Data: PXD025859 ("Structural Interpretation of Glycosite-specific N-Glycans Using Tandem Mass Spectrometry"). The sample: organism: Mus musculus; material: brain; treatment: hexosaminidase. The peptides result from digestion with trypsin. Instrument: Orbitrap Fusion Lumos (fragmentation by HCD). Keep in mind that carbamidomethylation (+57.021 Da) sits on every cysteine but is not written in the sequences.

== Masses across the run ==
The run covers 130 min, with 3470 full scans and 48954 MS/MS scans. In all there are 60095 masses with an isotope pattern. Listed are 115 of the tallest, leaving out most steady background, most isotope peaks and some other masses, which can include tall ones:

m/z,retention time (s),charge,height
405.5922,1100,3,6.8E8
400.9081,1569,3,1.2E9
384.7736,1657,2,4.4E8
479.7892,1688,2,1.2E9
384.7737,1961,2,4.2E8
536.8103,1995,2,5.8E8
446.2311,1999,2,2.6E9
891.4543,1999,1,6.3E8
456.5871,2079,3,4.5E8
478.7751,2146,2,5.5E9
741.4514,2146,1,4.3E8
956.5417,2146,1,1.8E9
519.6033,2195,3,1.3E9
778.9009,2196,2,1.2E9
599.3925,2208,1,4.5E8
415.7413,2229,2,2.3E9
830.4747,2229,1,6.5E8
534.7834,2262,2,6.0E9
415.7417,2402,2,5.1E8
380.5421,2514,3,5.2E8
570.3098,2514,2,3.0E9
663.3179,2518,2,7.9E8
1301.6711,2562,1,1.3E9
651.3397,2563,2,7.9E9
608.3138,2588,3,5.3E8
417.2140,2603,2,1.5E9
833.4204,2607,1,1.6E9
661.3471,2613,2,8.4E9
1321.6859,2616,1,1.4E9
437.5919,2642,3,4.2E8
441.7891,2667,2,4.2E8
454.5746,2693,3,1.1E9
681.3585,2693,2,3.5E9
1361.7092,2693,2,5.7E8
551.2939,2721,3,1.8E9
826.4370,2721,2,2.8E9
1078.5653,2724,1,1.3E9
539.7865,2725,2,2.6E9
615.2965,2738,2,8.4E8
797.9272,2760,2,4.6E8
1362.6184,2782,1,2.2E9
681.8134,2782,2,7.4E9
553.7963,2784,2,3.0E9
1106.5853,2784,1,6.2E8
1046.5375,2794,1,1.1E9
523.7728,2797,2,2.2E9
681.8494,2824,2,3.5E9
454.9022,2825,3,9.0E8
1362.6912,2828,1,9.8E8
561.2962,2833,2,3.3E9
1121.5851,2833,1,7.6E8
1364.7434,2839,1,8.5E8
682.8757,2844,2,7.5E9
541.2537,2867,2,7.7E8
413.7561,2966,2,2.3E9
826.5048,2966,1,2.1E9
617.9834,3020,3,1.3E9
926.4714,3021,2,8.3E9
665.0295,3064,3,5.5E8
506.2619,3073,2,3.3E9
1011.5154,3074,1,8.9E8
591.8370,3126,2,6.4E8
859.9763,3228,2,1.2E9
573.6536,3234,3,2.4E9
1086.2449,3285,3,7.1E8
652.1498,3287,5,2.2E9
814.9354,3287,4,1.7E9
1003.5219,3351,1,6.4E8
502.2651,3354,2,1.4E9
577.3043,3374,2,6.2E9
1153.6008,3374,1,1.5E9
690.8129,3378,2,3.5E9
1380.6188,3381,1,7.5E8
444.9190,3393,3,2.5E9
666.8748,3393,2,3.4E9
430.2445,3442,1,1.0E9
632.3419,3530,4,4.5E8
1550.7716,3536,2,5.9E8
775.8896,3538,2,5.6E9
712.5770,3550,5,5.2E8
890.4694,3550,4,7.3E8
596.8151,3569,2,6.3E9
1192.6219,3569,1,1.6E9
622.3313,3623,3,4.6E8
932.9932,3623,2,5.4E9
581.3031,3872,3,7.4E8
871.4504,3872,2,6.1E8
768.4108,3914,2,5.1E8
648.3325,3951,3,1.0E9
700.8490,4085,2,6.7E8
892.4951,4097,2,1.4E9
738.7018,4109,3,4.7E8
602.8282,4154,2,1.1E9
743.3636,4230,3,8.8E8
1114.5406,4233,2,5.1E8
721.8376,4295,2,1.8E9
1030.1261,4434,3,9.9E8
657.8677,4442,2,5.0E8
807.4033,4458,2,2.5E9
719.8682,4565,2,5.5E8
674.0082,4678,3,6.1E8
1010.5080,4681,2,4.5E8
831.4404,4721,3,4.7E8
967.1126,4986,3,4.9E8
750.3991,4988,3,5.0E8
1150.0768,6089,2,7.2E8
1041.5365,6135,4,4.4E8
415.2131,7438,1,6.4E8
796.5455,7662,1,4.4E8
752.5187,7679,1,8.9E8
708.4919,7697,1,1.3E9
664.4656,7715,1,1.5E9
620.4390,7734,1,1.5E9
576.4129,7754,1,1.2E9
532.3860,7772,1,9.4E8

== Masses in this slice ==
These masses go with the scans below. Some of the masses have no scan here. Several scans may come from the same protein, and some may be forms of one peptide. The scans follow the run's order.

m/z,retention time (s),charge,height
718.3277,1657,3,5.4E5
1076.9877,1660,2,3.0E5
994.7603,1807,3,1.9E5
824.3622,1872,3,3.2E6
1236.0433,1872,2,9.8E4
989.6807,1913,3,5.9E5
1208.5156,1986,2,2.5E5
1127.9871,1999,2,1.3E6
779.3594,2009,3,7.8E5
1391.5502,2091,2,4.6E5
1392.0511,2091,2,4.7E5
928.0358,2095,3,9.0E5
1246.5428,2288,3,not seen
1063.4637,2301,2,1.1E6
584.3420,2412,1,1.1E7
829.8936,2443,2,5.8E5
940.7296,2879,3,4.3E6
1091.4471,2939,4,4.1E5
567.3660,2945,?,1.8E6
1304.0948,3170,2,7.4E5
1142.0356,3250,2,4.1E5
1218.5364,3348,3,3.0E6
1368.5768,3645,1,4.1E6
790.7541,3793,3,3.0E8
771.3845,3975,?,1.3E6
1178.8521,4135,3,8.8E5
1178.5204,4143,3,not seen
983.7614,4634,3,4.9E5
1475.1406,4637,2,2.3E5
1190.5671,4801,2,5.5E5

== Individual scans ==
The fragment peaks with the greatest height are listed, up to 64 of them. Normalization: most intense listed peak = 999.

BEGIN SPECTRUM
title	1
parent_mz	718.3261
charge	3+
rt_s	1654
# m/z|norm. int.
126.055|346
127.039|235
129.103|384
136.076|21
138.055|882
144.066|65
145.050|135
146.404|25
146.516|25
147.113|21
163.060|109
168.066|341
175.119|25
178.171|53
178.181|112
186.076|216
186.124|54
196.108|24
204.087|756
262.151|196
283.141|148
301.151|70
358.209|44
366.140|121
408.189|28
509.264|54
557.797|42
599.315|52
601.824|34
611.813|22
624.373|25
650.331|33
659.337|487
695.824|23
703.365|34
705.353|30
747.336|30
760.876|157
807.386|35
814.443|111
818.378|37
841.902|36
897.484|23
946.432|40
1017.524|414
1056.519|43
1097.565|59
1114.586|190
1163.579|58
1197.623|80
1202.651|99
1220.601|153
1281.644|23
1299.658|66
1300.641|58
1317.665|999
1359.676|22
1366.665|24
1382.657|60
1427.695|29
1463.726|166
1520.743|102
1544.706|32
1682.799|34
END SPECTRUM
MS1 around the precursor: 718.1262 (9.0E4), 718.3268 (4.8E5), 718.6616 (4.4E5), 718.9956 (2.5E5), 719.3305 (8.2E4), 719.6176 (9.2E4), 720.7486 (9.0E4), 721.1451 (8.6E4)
ID: DGKPLLN(+1038.38)DSR
Assignment confidence: 0.90
From: Hepatic and glial cell adhesion molecule (Hepacam, Q640R3)
Assigned peaks: y_1 at 175.119, y_2 at 262.151, y_7 at 814.443, b_3 at 301.151, b_6 at 624.373, b_3-H2O at 283.141, oxonium HexNAc fragment at 138.055, oxonium HexNAc fragment at 144.066, oxonium HexNAc-2H2O at 168.066, oxonium HexNAc-H2O at 186.076, oxonium HexNAc at 204.087, oxonium HexHexNAc at 366.140, Y0++ at 557.797, Y1++ at 659.337, Y2++ at 760.876, Y3++ at 841.902, Y0 at 1114.586, Y1 at 1317.665, Y1+Fuc at 1463.726, Y2 at 1520.743, Y3 at 1682.799, internal-GK at 186.124

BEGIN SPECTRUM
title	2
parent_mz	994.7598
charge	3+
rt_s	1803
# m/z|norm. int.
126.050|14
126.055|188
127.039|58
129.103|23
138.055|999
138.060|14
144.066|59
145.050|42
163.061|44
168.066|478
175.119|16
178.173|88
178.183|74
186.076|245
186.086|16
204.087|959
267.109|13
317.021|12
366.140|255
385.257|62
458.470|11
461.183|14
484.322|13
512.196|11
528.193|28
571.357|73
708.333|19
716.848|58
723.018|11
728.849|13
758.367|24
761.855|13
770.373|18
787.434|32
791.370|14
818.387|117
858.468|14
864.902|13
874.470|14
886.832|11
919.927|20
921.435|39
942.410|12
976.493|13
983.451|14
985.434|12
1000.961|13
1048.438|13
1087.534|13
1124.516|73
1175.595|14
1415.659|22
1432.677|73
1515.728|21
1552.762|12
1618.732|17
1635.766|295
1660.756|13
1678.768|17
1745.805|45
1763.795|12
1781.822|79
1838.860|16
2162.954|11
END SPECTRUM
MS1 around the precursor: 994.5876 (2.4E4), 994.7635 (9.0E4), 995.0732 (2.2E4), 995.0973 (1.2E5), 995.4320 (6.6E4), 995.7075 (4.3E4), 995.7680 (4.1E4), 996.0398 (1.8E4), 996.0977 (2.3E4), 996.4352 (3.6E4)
ID: GCKDNATDSVPLR plus an N-glycan near 1550 Da; its composition is open
Assignment confidence: 0.90
From: Prolow-density lipoprotein receptor-related protein 1 (Lrp1, Q91ZX7)
Assigned peaks: y_1 at 175.119, y_3 at 385.257, y_4 at 484.322, y_5 at 571.357, y_7 at 787.434, y_8 at 858.468, y_10 at 1087.534, b_4 at 461.183, b_10 at 1048.438, oxonium HexNAc fragment at 138.055, oxonium HexNAc fragment at 144.066, oxonium HexNAc-2H2O at 168.066, oxonium HexNAc-H2O at 186.076, oxonium HexNAc at 204.087, oxonium HexHexNAc at 366.140, oxonium HexHexNAcFuc at 512.196, oxonium Hex2HexNAc at 528.193, Y0++ at 716.848, Y1++ at 818.387, Y2++ at 919.927, Y3++ at 1000.961, Y0 at 1432.677, Y1 at 1635.766, Y1+Fuc at 1781.822, Y2 at 1838.860, Y4 at 2162.954, internal-NA at 186.086

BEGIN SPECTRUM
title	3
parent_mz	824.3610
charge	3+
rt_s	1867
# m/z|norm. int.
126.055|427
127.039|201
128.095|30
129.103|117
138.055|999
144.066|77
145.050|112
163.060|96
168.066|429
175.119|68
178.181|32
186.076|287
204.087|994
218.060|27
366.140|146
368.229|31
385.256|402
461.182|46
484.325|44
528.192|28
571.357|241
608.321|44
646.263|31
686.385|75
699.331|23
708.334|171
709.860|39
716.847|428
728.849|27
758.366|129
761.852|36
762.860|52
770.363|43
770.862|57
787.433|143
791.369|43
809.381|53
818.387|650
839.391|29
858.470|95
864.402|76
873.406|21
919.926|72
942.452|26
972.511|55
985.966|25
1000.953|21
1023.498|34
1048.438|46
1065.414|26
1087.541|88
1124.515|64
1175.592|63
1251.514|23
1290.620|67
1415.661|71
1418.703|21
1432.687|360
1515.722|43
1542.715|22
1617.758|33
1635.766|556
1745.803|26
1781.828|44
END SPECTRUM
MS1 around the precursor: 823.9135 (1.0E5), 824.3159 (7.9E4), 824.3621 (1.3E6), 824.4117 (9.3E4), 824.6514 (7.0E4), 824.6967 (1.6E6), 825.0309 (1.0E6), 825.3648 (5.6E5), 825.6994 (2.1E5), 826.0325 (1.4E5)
ID: GCKDN(+1038.38)ATDSVPLR
Assignment confidence: 0.90
From: Prolow-density lipoprotein receptor-related protein 1 (Lrp1, Q91ZX7)
Assigned peaks: y_1 at 175.119, y_3 at 385.256, y_4 at 484.325, y_5 at 571.357, y_6 at 686.385, y_7 at 787.433, y_8 at 858.470, y_9 at 972.511, y_10 at 1087.541, y_11++ at 608.321, b_2 at 218.060, b_4 at 461.182, b_6 at 646.263, b_10 at 1048.438, y_3-NH3 at 368.229, oxonium HexNAc fragment at 138.055, oxonium HexNAc fragment at 144.066, oxonium HexNAc-2H2O at 168.066, oxonium HexNAc-H2O at 186.076, oxonium HexNAc at 204.087, oxonium HexHexNAc at 366.140, oxonium Hex2HexNAc at 528.192, Y0++ at 716.847, Y1++ at 818.387, Y2++ at 919.926, Y3++ at 1000.953, Y0 at 1432.687, Y1 at 1635.766, Y1+Fuc at 1781.828

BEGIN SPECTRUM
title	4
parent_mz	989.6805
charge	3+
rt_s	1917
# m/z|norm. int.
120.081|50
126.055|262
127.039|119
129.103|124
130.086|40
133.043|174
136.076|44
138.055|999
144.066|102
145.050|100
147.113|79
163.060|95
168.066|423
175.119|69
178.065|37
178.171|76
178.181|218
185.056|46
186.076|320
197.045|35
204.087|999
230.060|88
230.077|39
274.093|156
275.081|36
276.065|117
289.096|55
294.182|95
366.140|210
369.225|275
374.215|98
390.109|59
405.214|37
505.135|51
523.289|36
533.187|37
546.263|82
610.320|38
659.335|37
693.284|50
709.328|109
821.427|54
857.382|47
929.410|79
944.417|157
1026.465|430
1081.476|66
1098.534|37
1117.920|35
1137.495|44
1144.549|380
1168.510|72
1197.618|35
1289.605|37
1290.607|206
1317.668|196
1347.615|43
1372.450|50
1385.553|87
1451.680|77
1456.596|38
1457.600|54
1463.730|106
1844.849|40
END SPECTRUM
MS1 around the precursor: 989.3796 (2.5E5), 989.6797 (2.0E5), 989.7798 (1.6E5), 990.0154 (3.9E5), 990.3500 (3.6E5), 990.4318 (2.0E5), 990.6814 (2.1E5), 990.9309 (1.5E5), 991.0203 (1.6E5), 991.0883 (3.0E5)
ID: CDNDNDCGDNSDEAGCSHSCSSTQFK
Assignment confidence: 0.99
From: Prolow-density lipoprotein receptor-related protein 1 (Lrp1, Q91ZX7)
Assigned peaks: y_1 at 147.113, y_2 at 294.182, y_4 at 523.289, y_5 at 610.320, y_7 at 857.382, y_8 at 944.417, y_9 at 1081.476, y_10 at 1168.510, y_12 at 1385.553, y_12++ at 693.284, y_13 at 1456.596, b_2 at 276.065, b_3 at 390.109, b_4 at 505.135, y_1-H2O at 129.103, y_1-NH3 at 130.086, y_3-NH3 at 405.214, a_1 at 133.043, immonium F at 120.081, y_13 M+1 at 1457.600

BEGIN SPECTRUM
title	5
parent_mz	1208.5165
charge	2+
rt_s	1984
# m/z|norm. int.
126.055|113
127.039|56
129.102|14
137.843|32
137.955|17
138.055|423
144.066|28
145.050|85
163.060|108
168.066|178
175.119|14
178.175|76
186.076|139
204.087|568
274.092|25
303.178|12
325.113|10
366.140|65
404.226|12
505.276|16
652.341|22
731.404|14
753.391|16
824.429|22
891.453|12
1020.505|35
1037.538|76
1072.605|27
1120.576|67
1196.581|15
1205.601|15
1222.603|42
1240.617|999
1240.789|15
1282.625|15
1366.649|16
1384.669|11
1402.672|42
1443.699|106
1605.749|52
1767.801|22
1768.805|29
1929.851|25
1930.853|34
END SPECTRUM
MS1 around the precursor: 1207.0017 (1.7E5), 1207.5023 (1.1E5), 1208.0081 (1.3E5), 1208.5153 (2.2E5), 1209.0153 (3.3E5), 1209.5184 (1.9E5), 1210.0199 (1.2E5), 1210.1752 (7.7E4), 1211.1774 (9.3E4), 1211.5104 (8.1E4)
ID: VN(+1378.48)ATFTAASR
Assignment confidence: 0.90
From: CUB and sushi domain-containing protein 1 (Csmd1, Q923L3)
Assigned peaks: y_1 at 175.119, y_4 at 404.226, y_5 at 505.276, y_6 at 652.341, y_7 at 753.391, y_8 at 824.429, oxonium HexNAc fragment at 138.055, oxonium HexNAc fragment at 144.066, oxonium HexNAc-2H2O at 168.066, oxonium HexNAc-H2O at 186.076, oxonium HexNAc at 204.087, oxonium HexHexNAc at 366.140, Y0 at 1037.538, Y1 at 1240.617, Y2 at 1443.699, Y3 at 1605.749, Y4 at 1767.801, Y5 at 1929.851, Y4 M+1 at 1768.805, Y5 M+1 at 1930.853

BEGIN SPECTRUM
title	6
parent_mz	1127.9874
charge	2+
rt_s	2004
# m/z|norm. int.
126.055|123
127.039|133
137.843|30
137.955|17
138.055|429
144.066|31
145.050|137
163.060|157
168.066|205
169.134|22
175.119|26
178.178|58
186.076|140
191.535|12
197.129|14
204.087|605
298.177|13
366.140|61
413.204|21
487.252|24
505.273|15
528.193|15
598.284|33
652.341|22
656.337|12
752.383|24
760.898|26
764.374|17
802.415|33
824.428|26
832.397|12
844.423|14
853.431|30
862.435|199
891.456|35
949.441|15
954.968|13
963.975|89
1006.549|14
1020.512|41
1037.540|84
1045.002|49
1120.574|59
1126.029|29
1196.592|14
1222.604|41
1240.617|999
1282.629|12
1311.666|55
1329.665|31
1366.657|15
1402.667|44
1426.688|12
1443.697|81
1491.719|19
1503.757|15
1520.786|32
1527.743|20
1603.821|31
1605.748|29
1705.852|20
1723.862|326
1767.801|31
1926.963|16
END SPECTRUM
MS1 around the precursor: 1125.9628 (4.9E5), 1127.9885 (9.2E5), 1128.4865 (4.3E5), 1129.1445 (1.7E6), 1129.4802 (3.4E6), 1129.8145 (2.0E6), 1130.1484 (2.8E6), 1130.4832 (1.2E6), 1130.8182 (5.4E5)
ID: VN(+1216.42)ATFTAASR picked at isotope +1
Assignment confidence: 0.90
From: CUB and sushi domain-containing protein 1 (Csmd1, Q923L3)
Assigned peaks: y_1 at 175.119, y_5 at 505.273, y_6 at 652.341, y_8 at 824.428, oxonium HexNAc fragment at 138.055, oxonium HexNAc fragment at 144.066, oxonium HexNAc-2H2O at 168.066, oxonium HexNAc-H2O at 186.076, oxonium HexNAc at 204.087, oxonium HexHexNAc at 366.140, oxonium Hex2HexNAc at 528.193, Y0 at 1037.540, Y1 at 1240.617, Y2 at 1443.697, Y3 at 1605.748, Y4 at 1767.801

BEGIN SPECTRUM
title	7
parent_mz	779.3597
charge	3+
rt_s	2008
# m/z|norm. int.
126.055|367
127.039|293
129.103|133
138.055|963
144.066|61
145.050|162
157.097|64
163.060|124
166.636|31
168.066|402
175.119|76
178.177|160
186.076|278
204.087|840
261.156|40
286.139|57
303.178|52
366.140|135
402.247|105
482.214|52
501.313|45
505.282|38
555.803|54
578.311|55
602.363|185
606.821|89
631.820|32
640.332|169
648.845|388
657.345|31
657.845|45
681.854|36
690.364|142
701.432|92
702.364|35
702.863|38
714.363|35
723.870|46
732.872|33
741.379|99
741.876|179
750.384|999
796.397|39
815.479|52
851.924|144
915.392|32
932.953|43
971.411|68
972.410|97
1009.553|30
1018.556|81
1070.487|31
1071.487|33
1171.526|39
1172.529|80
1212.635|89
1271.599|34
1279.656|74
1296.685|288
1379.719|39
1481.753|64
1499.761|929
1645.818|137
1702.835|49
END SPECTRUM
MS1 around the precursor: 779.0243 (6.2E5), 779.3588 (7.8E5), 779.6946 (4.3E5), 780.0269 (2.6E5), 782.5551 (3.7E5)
ID: WTGHN(+1038.38)VTVVQR picked at isotope +1
Assignment confidence: 0.90
From: Prolow-density lipoprotein receptor-related protein 1 (Lrp1, Q91ZX7)
Assigned peaks: y_1 at 175.119, y_2 at 303.178, y_3 at 402.247, y_4 at 501.313, y_5 at 602.363, y_6 at 701.432, y_7 at 815.479, y_9 at 1009.553, y_9++ at 505.282, y_10++ at 555.803, b_4 at 482.214, oxonium HexNAc fragment at 138.055, oxonium HexNAc fragment at 144.066, oxonium HexNAc-2H2O at 168.066, oxonium HexNAc-H2O at 186.076, oxonium HexNAc at 204.087, oxonium HexHexNAc at 366.140, Y0++ at 648.845, Y1++ at 750.384, Y2++ at 851.924, Y3++ at 932.953, Y0 at 1296.685, Y1 at 1499.761, Y1+Fuc at 1645.818, Y2 at 1702.835

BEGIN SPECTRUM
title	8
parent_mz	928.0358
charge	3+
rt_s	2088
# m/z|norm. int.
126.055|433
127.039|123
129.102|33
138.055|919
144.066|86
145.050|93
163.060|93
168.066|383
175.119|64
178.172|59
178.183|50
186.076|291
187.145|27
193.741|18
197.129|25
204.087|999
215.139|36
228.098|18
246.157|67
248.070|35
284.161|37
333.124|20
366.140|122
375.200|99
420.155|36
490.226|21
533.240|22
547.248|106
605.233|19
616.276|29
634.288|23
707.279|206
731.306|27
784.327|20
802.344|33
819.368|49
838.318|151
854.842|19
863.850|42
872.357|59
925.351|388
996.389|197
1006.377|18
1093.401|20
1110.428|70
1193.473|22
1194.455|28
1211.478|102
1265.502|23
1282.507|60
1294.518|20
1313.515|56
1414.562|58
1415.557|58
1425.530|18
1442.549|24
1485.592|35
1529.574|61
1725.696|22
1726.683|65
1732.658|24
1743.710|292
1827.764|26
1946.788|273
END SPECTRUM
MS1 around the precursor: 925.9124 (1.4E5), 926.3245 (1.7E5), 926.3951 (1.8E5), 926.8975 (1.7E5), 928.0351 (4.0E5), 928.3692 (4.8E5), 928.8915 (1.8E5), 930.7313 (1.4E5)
ID: LTSCATN(+1038.38)ASMCGDEAR
Assignment confidence: 0.90
From: Prolow-density lipoprotein receptor-related protein 1 (Lrp1, Q91ZX7)
Assigned peaks: y_1 at 175.119, y_2 at 246.157, y_3 at 375.200, y_4 at 490.226, y_5 at 547.248, y_6 at 707.279, y_7 at 838.318, y_8 at 925.351, y_9 at 996.389, y_10 at 1110.428, y_11 at 1211.478, y_12 at 1282.507, y_13 at 1442.549, y_14 at 1529.574, b_2 at 215.139, b_5 at 533.240, b_6 at 634.288, b_8 at 819.368, y_10-NH3 at 1093.401, y_11-H2O at 1193.473, y_11-NH3 at 1194.455, y_13-NH3 at 1425.530, b_2-H2O at 197.129, b_3-H2O at 284.161, b_6-H2O at 616.276, b_7-NH3 at 731.306, b_8-NH3 at 802.344, a_2 at 187.145, oxonium HexNAc fragment at 138.055, oxonium HexNAc fragment at 144.066, oxonium HexNAc-2H2O at 168.066, oxonium HexNAc-H2O at 186.076, oxonium HexNAc at 204.087, oxonium HexHexNAc at 366.140, Y0++ at 872.357, Y0 at 1743.710, Y1 at 1946.788, internal-SC at 248.070, internal-CAT at 333.124, internal-TSCA at 420.155

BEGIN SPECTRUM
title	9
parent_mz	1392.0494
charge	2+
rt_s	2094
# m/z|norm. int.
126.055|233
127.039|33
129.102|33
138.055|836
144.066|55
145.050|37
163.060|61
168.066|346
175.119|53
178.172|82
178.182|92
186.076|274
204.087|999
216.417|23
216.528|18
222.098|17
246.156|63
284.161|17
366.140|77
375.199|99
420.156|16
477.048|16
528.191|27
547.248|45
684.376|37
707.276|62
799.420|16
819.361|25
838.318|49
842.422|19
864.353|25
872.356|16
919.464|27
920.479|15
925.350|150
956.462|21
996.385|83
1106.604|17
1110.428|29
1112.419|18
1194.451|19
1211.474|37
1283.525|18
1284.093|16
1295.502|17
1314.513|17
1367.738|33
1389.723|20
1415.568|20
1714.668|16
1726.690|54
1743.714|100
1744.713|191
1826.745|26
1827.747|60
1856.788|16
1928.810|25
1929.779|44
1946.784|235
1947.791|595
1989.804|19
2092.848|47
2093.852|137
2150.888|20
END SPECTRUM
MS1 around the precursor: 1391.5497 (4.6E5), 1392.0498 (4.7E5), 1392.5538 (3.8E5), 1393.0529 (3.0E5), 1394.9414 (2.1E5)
ID: LTSCATN(+1038.38)ASMCGDEAR picked at isotope +1
Assignment confidence: 0.90
From: Prolow-density lipoprotein receptor-related protein 1 (Lrp1, Q91ZX7)
Assigned peaks: y_1 at 175.119, y_2 at 246.156, y_3 at 375.199, y_5 at 547.248, y_6 at 707.276, y_7 at 838.318, y_8 at 925.350, y_9 at 996.385, y_10 at 1110.428, y_11 at 1211.474, b_8 at 819.361, y_11-NH3 at 1194.451, b_3-H2O at 284.161, oxonium HexNAc fragment at 138.055, oxonium HexNAc fragment at 144.066, oxonium HexNAc-2H2O at 168.066, oxonium HexNAc-H2O at 186.076, oxonium HexNAc at 204.087, oxonium HexHexNAc at 366.140, oxonium Hex2HexNAc at 528.191, Y0++ at 872.356, Y0 at 1743.714, Y1 at 1946.784, Y1+Fuc at 2092.848, internal-TSCA at 420.156, Y0 M+1 at 1744.713, Y1 M+1 at 1947.791, Y1+Fuc M+1 at 2093.852

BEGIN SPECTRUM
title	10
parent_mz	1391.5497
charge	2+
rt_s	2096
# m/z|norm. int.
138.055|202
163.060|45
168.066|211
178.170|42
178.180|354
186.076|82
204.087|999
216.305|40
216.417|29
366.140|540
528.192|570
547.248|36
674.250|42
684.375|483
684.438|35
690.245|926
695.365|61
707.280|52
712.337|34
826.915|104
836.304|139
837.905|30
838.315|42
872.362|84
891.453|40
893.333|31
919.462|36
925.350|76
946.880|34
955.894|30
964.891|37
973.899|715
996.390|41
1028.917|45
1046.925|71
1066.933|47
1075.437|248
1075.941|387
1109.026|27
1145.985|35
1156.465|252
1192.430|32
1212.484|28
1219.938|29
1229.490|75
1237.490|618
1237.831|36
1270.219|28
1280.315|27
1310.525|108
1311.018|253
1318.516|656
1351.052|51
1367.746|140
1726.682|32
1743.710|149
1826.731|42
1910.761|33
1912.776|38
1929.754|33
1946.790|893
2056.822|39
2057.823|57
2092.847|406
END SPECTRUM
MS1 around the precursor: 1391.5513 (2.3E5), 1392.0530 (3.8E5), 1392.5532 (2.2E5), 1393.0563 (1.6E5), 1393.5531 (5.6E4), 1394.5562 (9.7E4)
ID: LTSCATN(+1038.38)ASMCGDEAR
Assignment confidence: 0.90
From: Prolow-density lipoprotein receptor-related protein 1 (Lrp1, Q91ZX7)
Assigned peaks: y_5 at 547.248, y_6 at 707.280, y_7 at 838.315, y_8 at 925.350, y_9 at 996.390, y_6-NH3 at 690.245, oxonium HexNAc fragment at 138.055, oxonium HexNAc-2H2O at 168.066, oxonium HexNAc-H2O at 186.076, oxonium HexNAc at 204.087, oxonium HexHexNAc at 366.140, oxonium Hex2HexNAc at 528.192, Y0++ at 872.362, Y1++ at 973.899, Y1+Fuc++ at 1046.925, Y2++ at 1075.437, Y3++ at 1156.465, Y4++ at 1237.490, Y5++ at 1318.516, Y0 at 1743.710, Y1 at 1946.790, Y1+Fuc at 2092.847, Y2++ M+1 at 1075.941

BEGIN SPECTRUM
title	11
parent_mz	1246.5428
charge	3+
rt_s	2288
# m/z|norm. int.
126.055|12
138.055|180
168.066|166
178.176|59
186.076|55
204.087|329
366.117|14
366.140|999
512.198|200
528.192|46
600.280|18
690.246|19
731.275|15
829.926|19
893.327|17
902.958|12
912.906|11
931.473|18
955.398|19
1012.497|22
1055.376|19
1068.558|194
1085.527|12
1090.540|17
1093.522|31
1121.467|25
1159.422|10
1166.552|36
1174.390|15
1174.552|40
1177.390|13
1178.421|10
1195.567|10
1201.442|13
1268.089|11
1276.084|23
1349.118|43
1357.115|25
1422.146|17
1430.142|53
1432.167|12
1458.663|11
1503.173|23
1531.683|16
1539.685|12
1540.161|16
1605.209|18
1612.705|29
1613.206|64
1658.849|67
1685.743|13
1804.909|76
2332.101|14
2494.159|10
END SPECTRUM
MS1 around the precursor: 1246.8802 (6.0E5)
ID: not identified

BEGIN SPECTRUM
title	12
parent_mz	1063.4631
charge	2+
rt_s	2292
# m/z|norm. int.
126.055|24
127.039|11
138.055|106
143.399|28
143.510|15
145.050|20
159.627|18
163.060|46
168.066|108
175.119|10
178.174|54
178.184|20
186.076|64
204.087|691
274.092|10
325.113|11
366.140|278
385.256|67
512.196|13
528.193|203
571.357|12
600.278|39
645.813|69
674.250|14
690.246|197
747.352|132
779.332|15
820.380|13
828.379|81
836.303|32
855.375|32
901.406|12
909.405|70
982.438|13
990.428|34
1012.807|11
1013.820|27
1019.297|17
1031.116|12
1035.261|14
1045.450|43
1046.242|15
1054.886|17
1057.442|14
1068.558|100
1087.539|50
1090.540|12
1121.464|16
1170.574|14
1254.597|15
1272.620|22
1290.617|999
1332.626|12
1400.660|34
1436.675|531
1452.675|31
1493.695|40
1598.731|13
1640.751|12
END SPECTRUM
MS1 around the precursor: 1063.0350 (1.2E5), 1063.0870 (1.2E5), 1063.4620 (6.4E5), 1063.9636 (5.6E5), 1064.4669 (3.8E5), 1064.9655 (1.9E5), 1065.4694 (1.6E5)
ID: DN(+1038.38)ATDSVPLR
Assignment confidence: 0.90
From: Prolow-density lipoprotein receptor-related protein 1 (Lrp1, Q91ZX7)
Assigned peaks: y_1 at 175.119, y_3 at 385.256, y_5 at 571.357, oxonium HexNAc fragment at 138.055, oxonium HexNAc-2H2O at 168.066, oxonium HexNAc-H2O at 186.076, oxonium HexNAc at 204.087, oxonium HexHexNAc at 366.140, oxonium HexHexNAcFuc at 512.196, oxonium Hex2HexNAc at 528.193, Y1++ at 645.813, Y2++ at 747.352, Y2+Fuc++ at 820.380, Y3++ at 828.379, Y4++ at 909.405, Y5++ at 990.428, Y0 at 1087.539, Y1 at 1290.617, Y1+Fuc at 1436.675, Y2 at 1493.695

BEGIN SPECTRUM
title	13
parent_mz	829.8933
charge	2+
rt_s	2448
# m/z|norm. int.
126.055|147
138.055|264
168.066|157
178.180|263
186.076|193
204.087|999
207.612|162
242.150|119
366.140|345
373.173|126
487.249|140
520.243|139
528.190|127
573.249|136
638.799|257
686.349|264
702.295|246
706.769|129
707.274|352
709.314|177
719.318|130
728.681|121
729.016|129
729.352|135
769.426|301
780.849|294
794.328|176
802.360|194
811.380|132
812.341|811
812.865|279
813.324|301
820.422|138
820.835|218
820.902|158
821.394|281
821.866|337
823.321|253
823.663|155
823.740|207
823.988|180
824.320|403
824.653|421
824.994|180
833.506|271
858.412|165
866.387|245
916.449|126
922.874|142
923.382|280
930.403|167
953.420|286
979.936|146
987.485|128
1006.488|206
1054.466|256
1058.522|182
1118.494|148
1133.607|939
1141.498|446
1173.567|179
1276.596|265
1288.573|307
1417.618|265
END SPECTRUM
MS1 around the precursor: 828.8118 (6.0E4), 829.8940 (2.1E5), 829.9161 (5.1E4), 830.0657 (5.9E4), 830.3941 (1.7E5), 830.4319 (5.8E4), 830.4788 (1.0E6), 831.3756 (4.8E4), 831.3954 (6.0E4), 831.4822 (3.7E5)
ID: LQDEDTVATLHECK
Assignment confidence: 0.60
From: 2',3'-cyclic-nucleotide 3'-phosphodiesterase (Cnp, P16330), if the peptide is right
Assigned peaks: y_4 at 573.249, y_7 at 858.412, y_9 at 1058.522, y_10 at 1173.567, y_12 at 1417.618, y_12++ at 709.314, b_2 at 242.150, b_6 at 702.295

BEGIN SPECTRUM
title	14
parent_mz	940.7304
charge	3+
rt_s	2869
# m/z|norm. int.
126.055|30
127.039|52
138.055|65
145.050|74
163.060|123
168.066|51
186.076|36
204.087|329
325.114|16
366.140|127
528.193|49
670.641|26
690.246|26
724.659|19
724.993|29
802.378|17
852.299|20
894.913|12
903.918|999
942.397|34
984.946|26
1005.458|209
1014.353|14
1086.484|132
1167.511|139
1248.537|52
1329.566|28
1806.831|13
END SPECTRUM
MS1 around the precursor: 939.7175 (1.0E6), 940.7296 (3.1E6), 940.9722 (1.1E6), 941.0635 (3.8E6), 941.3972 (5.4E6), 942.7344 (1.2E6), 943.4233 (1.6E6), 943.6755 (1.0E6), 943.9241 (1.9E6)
ID: no peptide assigned

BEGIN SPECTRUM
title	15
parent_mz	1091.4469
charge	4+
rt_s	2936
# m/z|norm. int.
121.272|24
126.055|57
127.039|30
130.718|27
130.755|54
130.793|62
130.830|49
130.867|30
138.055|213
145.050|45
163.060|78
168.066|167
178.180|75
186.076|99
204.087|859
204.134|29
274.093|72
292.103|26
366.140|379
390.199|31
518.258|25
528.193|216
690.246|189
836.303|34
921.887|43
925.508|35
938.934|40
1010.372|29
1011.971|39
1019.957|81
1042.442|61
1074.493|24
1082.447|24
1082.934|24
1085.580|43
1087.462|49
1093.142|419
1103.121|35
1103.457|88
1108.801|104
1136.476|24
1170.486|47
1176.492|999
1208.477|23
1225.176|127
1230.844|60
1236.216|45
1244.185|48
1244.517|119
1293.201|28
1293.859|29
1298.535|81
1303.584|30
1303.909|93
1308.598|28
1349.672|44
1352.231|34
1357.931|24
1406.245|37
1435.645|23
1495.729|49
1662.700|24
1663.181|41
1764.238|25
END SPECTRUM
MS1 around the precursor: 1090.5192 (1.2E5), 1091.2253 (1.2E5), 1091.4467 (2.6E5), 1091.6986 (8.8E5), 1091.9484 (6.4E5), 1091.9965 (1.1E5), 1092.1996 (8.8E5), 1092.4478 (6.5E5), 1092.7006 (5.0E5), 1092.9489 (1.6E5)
ID: no peptide assigned

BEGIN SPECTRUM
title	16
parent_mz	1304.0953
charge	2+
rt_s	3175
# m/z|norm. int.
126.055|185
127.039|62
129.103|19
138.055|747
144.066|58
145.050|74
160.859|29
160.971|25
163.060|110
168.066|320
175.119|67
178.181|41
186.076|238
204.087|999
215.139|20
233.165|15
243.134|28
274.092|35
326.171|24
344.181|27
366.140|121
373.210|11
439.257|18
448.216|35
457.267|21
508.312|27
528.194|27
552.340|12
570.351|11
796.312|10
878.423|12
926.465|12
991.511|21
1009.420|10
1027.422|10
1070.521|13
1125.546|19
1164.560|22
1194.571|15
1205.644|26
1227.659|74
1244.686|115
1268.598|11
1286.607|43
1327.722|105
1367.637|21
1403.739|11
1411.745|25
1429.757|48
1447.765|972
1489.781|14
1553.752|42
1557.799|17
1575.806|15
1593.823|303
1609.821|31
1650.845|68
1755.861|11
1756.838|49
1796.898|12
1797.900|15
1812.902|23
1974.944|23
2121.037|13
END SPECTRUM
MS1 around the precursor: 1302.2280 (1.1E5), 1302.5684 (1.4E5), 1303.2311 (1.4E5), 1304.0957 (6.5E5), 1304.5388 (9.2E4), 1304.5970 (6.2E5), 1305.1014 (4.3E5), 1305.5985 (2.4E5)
ID: IETILLN(+1362.48)GTDR
Assignment confidence: 0.90
From: Prolow-density lipoprotein receptor-related protein 1 (Lrp1, Q91ZX7)
Assigned peaks: y_1 at 175.119, y_4 at 448.216, b_2 at 243.134, b_3 at 344.181, b_4 at 457.267, b_5 at 570.351, b_3-H2O at 326.171, b_4-H2O at 439.257, b_5-H2O at 552.340, a_2 at 215.139, oxonium HexNAc fragment at 138.055, oxonium HexNAc fragment at 144.066, oxonium HexNAc-2H2O at 168.066, oxonium HexNAc-H2O at 186.076, oxonium HexNAc at 204.087, oxonium HexHexNAc at 366.140, oxonium Hex2HexNAc at 528.194, Y0 at 1244.686, Y1 at 1447.765, Y1+Fuc at 1593.823, Y2 at 1650.845, Y2+Fuc at 1796.898, Y3 at 1812.902, Y4 at 1974.944, Y2+Fuc M+1 at 1797.900

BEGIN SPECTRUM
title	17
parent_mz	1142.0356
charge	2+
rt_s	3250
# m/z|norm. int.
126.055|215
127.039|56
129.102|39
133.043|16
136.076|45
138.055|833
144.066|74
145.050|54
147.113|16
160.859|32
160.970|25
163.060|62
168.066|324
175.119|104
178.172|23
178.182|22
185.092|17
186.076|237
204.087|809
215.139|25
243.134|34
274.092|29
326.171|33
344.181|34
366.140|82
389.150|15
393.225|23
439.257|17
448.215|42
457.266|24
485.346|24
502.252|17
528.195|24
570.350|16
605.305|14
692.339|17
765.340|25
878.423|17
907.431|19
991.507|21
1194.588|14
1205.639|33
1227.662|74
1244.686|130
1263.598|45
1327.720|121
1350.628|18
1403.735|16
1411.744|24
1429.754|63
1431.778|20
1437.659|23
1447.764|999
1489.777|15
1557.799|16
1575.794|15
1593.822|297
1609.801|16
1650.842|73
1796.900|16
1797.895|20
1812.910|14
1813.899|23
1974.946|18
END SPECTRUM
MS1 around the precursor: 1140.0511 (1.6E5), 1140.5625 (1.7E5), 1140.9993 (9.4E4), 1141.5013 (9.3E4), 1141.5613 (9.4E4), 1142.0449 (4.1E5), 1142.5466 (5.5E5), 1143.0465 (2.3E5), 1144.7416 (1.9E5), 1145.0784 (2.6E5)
ID: IETILLNGTDR with an N-glycan of about 1038 Da, composition not settled
Assignment confidence: 0.90
From: Prolow-density lipoprotein receptor-related protein 1 (Lrp1, Q91ZX7)
Assigned peaks: y_1 at 175.119, y_4 at 448.215, b_2 at 243.134, b_3 at 344.181, b_4 at 457.266, b_5 at 570.350, b_3-H2O at 326.171, b_4-H2O at 439.257, a_2 at 215.139, oxonium HexNAc fragment at 138.055, oxonium HexNAc fragment at 144.066, oxonium HexNAc-2H2O at 168.066, oxonium HexNAc-H2O at 186.076, oxonium HexNAc at 204.087, oxonium HexHexNAc at 366.140, oxonium Hex2HexNAc at 528.195, Y0 at 1244.686, Y1 at 1447.764, Y1+Fuc at 1593.822, Y2 at 1650.842, Y2+Fuc at 1796.900, Y3 at 1812.910, Y4 at 1974.946, Y2+Fuc M+1 at 1797.895, Y3 M+1 at 1813.899

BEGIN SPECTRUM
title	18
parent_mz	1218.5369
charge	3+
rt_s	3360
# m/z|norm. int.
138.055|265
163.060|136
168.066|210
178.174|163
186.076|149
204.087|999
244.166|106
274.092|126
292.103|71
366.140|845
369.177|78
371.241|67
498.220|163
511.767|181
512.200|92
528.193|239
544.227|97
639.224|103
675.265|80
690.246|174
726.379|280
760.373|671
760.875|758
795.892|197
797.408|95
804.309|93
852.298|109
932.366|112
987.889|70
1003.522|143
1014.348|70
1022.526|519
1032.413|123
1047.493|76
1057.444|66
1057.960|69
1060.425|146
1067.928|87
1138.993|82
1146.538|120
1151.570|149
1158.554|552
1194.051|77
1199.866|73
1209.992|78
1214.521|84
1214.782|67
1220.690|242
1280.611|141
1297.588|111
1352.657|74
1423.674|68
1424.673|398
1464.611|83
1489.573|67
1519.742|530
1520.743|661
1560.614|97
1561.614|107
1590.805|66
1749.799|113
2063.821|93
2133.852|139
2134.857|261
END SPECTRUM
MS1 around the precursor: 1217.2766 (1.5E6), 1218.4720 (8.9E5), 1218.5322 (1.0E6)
ID: AEDEVMEGAQGGEDAATGDSAAAPAAEEPQAPAENAPK picked at isotope +1
Assignment confidence: 0.90
From: Nucleosome assembly protein 1-like 5 (Nap1l5, Q9JJF0)
Assigned peaks: y_2 at 244.166, y_7 at 726.379, y_8 at 797.408, y_10 at 1022.526, y_10++ at 511.767, y_11 at 1151.570, y_12 at 1280.611, y_15 at 1519.742, y_15++ at 760.373, y_16++ at 795.892, b_5 at 544.227, b_6 at 675.265, b_7 at 804.309, b_9 at 932.366, b_10 at 1060.425, b_15 at 1489.573, b_16 at 1560.614, b_23 at 2133.852, internal-PAAE at 369.177, internal-PAAEE at 498.220, y_15++ M+1 at 760.875, y_15 M+1 at 1520.743, b_16 M+1 at 1561.614, b_23 M+1 at 2134.857

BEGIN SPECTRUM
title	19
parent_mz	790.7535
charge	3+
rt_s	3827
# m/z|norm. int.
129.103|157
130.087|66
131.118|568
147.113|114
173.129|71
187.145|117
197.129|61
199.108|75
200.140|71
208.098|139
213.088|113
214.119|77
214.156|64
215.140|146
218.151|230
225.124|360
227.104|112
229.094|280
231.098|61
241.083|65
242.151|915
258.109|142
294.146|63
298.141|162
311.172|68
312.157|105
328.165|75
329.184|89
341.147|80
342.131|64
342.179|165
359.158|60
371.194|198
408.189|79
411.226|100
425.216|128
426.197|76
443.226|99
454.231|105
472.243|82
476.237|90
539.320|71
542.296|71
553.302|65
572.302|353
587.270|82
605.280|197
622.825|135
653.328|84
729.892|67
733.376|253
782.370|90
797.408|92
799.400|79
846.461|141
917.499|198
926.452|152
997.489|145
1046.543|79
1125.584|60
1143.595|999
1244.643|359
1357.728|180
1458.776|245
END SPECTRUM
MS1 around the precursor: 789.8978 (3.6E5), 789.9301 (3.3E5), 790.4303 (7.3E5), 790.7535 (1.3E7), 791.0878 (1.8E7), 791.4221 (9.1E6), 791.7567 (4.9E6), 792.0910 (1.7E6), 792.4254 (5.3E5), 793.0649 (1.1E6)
ID: no confident match

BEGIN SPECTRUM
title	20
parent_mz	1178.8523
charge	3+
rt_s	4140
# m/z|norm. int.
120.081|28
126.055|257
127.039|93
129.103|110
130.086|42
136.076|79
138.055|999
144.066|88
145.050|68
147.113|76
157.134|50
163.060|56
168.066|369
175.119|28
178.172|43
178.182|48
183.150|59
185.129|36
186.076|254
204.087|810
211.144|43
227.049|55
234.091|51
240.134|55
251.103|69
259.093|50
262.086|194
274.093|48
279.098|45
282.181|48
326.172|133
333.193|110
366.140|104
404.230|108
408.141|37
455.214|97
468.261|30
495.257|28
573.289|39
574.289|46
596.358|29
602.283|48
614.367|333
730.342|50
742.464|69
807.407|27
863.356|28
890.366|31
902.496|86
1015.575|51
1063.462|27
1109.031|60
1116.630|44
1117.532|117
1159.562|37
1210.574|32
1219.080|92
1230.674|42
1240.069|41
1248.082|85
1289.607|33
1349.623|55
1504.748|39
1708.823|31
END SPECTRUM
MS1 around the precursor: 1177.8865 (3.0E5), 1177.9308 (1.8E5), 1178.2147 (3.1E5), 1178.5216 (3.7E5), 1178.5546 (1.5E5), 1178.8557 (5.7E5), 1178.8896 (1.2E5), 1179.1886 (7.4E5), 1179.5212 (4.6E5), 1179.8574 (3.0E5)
ID: TCPLDEFQCNNTLCKPLAWK, glycosylated (about 1038 Da of glycan, composition uncertain), taking the precursor as the M+1 isotope peak
Assignment confidence: 0.90
From: Prolow-density lipoprotein receptor-related protein 1 (Lrp1, Q91ZX7)
Assigned peaks: y_1 at 147.113, y_2 at 333.193, y_3 at 404.230, y_5 at 614.367, y_6 at 742.464, y_7 at 902.496, y_8 at 1015.575, y_9 at 1116.630, y_10 at 1230.674, y_12 at 1504.748, y_18++ at 1117.532, b_2 at 262.086, b_7 at 863.356, y_1-H2O at 129.103, y_1-NH3 at 130.086, y_18-NH3++ at 1109.031, a_2 at 234.091, oxonium HexNAc fragment at 138.055, oxonium HexNAc fragment at 144.066, oxonium HexNAc-2H2O at 168.066, oxonium HexNAc-H2O at 186.076, oxonium HexNAc at 204.087, oxonium HexHexNAc at 366.140, Y0++ at 1248.082, Y1++ at 1349.623, internal-LA-CO at 157.134, internal-PL-CO at 183.150, internal-LA at 185.129, internal-PL at 211.144, internal-PLA at 282.181, internal-PLD at 326.172, internal-PLDE at 455.214, internal-PLAW at 468.261, internal-PLDEF at 602.283, internal-PLDEFQ at 730.342, immonium F at 120.081

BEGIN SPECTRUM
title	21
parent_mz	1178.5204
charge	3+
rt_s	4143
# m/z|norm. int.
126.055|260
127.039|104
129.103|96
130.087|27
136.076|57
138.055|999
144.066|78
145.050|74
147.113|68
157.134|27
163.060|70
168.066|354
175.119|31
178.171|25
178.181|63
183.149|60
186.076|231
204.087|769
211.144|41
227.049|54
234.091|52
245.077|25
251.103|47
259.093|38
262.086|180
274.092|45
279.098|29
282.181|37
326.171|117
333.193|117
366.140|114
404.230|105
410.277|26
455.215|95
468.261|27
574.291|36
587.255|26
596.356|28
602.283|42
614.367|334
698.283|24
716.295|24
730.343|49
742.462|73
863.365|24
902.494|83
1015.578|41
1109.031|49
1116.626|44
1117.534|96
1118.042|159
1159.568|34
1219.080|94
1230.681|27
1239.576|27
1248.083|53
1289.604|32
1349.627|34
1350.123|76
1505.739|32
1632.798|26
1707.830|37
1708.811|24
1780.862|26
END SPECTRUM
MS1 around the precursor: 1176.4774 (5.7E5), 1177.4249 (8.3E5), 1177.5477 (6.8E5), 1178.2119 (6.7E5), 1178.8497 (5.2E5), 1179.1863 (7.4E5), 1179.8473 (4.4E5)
ID: TCPLDEFQCNNTLCKPLAWK carrying about 1038 Da of N-glycan of unsettled composition
Assignment confidence: 0.90
From: Prolow-density lipoprotein receptor-related protein 1 (Lrp1, Q91ZX7)
Assigned peaks: y_1 at 147.113, y_2 at 333.193, y_3 at 404.230, y_5 at 614.367, y_6 at 742.462, y_7 at 902.494, y_8 at 1015.578, y_9 at 1116.626, y_13 at 1632.798, y_18++ at 1117.534, b_2 at 262.086, b_5 at 587.255, b_6 at 716.295, b_7 at 863.365, y_1-H2O at 129.103, y_1-NH3 at 130.087, y_18-NH3++ at 1109.031, b_6-H2O at 698.283, a_2 at 234.091, oxonium HexNAc fragment at 138.055, oxonium HexNAc fragment at 144.066, oxonium HexNAc-2H2O at 168.066, oxonium HexNAc-H2O at 186.076, oxonium HexNAc at 204.087, oxonium HexHexNAc at 366.140, Y0++ at 1248.083, Y1++ at 1349.627, internal-PL-CO at 183.149, internal-PL at 211.144, internal-DE at 245.077, internal-PLA at 282.181, internal-PLD at 326.171, internal-KPLA at 410.277, internal-PLDE at 455.215, internal-PLAW at 468.261, internal-PLDEF at 602.283, internal-PLDEFQ at 730.343, y_18++ M+1 at 1118.042, Y1++ M+1 at 1350.123

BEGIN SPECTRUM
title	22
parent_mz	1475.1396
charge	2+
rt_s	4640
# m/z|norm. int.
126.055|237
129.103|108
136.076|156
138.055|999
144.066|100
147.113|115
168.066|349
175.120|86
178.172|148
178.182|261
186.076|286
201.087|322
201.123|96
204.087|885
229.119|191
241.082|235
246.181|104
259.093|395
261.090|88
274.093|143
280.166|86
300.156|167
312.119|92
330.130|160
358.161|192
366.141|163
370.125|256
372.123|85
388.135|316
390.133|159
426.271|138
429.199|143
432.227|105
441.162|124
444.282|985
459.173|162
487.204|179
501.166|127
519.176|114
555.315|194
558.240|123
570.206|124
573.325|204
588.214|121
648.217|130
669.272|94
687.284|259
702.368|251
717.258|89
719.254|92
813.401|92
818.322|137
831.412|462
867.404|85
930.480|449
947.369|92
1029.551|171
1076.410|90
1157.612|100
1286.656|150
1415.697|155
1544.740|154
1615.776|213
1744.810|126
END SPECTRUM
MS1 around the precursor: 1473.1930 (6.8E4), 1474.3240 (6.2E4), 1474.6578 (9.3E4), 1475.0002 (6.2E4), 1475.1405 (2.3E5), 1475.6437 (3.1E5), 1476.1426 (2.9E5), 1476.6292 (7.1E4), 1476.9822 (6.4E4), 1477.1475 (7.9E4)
ID: AEVEEEMEEEEAEEEQVVEEEPTVK
Assignment confidence: 0.99
From: Nucleolar protein 58 (Nop58, Q6DFW4)
Assigned peaks: y_1 at 147.113, y_2 at 246.181, y_4 at 444.282, y_5 at 573.325, y_6 at 702.368, y_7 at 831.412, y_8 at 930.480, y_9 at 1029.551, y_10 at 1157.612, y_11 at 1286.656, y_12 at 1415.697, y_13 at 1544.740, y_14 at 1615.776, y_15 at 1744.810, b_2 at 201.087, b_3 at 300.156, b_4 at 429.199, b_5 at 558.240, b_6 at 687.284, b_7 at 818.322, b_8 at 947.369, b_9 at 1076.410, y_1-H2O at 129.103, y_4-H2O at 426.271, y_5-H2O at 555.315, y_7-H2O at 813.401, b_6-H2O at 669.272, internal-TV at 201.123, internal-EV at 229.119, internal-EE-H2O at 241.082, internal-EE at 259.093, internal-EM at 261.090, internal-EEA-H2O at 312.119, internal-EEA at 330.130, internal-EVE at 358.161, internal-EEE-H2O at 370.125, internal-EEM-H2O at 372.123, internal-EEE at 388.135, internal-EEM at 390.133, internal-EEEA at 459.173, internal-EVEE at 487.204, internal-EEEM at 519.176

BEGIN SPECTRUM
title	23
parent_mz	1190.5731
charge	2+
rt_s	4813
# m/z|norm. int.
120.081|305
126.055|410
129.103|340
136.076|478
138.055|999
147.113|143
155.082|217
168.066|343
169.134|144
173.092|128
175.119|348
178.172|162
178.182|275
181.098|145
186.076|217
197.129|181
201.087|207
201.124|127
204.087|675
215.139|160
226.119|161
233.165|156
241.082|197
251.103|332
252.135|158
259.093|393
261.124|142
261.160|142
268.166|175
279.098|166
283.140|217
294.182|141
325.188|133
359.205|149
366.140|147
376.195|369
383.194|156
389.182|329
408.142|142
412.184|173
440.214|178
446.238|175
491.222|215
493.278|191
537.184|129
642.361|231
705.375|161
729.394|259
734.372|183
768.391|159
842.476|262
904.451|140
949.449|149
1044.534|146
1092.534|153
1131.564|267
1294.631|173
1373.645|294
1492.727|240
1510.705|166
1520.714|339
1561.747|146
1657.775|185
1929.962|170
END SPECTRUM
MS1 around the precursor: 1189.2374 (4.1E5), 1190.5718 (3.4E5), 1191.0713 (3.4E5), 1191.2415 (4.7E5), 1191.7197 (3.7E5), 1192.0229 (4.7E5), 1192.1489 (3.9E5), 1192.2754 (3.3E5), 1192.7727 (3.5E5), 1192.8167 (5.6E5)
ID: IFFSDIHFGNIQQINDDGSGR
Assignment confidence: 0.90
From: Prolow-density lipoprotein receptor-related protein 1 (Lrp1, Q91ZX7)
Assigned peaks: y_1 at 175.119, y_4 at 376.195, y_5 at 491.222, y_13 at 1373.645, y_14 at 1520.714, y_15 at 1657.775, b_2 at 261.160, a_2 at 233.165, immonium F at 120.081

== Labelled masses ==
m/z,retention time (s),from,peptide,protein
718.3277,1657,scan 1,DGKPLLN(+1038.38)DSR,Hepacam
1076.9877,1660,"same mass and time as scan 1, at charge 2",DGKPLLN(+1038.38)DSR,Hepacam
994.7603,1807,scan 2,GCKDNATDSVPLR carrying about 1550 Da of N-glycan of unsettled composition,Lrp1
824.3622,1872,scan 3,GCKDN(+1038.38)ATDSVPLR,Lrp1
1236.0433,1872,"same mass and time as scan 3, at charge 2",GCKDN(+1038.38)ATDSVPLR,Lrp1
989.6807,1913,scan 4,CDNDNDCGDNSDEAGCSHSCSSTQFK,Lrp1
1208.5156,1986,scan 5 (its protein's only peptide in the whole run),VN(+1378.48)ATFTAASR,Csmd1 (rests on one peptide)
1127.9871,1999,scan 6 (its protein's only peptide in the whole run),VN(+1216.42)ATFTAASR picked at isotope +1,Csmd1 (rests on one peptide)
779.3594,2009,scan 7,WTGHN(+1038.38)VTVVQR picked at isotope +1,Lrp1
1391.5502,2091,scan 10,LTSCATN(+1038.38)ASMCGDEAR,Lrp1
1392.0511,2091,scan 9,LTSCATN(+1038.38)ASMCGDEAR picked at isotope +1,Lrp1
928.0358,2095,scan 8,LTSCATN(+1038.38)ASMCGDEAR,Lrp1
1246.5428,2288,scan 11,unknown,-
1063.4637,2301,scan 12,DN(+1038.38)ATDSVPLR,Lrp1
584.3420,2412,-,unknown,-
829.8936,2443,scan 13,LQDEDTVATLHECK (uncertain),"Cnp, if the peptide is right"
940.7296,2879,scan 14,unknown,-
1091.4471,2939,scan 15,unknown,-
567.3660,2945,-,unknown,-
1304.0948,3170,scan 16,IETILLN(+1362.48)GTDR,Lrp1
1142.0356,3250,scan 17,IETILLNGTDR plus an N-glycan near 1038 Da; its composition is open,Lrp1
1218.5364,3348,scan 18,AEDEVMEGAQGGEDAATGDSAAAPAAEEPQAPAENAPK picked at isotope +1,Nap1l5
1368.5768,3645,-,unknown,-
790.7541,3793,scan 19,unknown,-
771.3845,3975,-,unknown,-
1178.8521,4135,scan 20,"TCPLDEFQCNNTLCKPLAWK plus an N-glycan near 1038 Da; its composition is open, taking the precursor as the M+1 isotope peak",Lrp1
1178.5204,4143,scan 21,TCPLDEFQCNNTLCKPLAWK plus an N-glycan near 1038 Da; its composition is open,Lrp1
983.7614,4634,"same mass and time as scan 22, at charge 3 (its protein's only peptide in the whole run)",AEVEEEMEEEEAEEEQVVEEEPTVK,Nop58 (rests on one peptide)
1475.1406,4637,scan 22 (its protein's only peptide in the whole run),AEVEEEMEEEEAEEEQVVEEEPTVK,Nop58 (rests on one peptide)
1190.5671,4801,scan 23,IFFSDIHFGNIQQINDDGSGR,Lrp1

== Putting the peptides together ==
- Scans 2, 3, 4, 7, 8, 9, 10, 12, 16, 17, 20, 21 and 23: 8 peptides of Prolow-density lipoprotein receptor-related protein 1 (Lrp1, Q91ZX7). These scans cover residues 724-734, 997-1022, 1508-1518, 2124-2136, 2256-2276, 3654-3673 and 3783-3798 of its 4545 residues.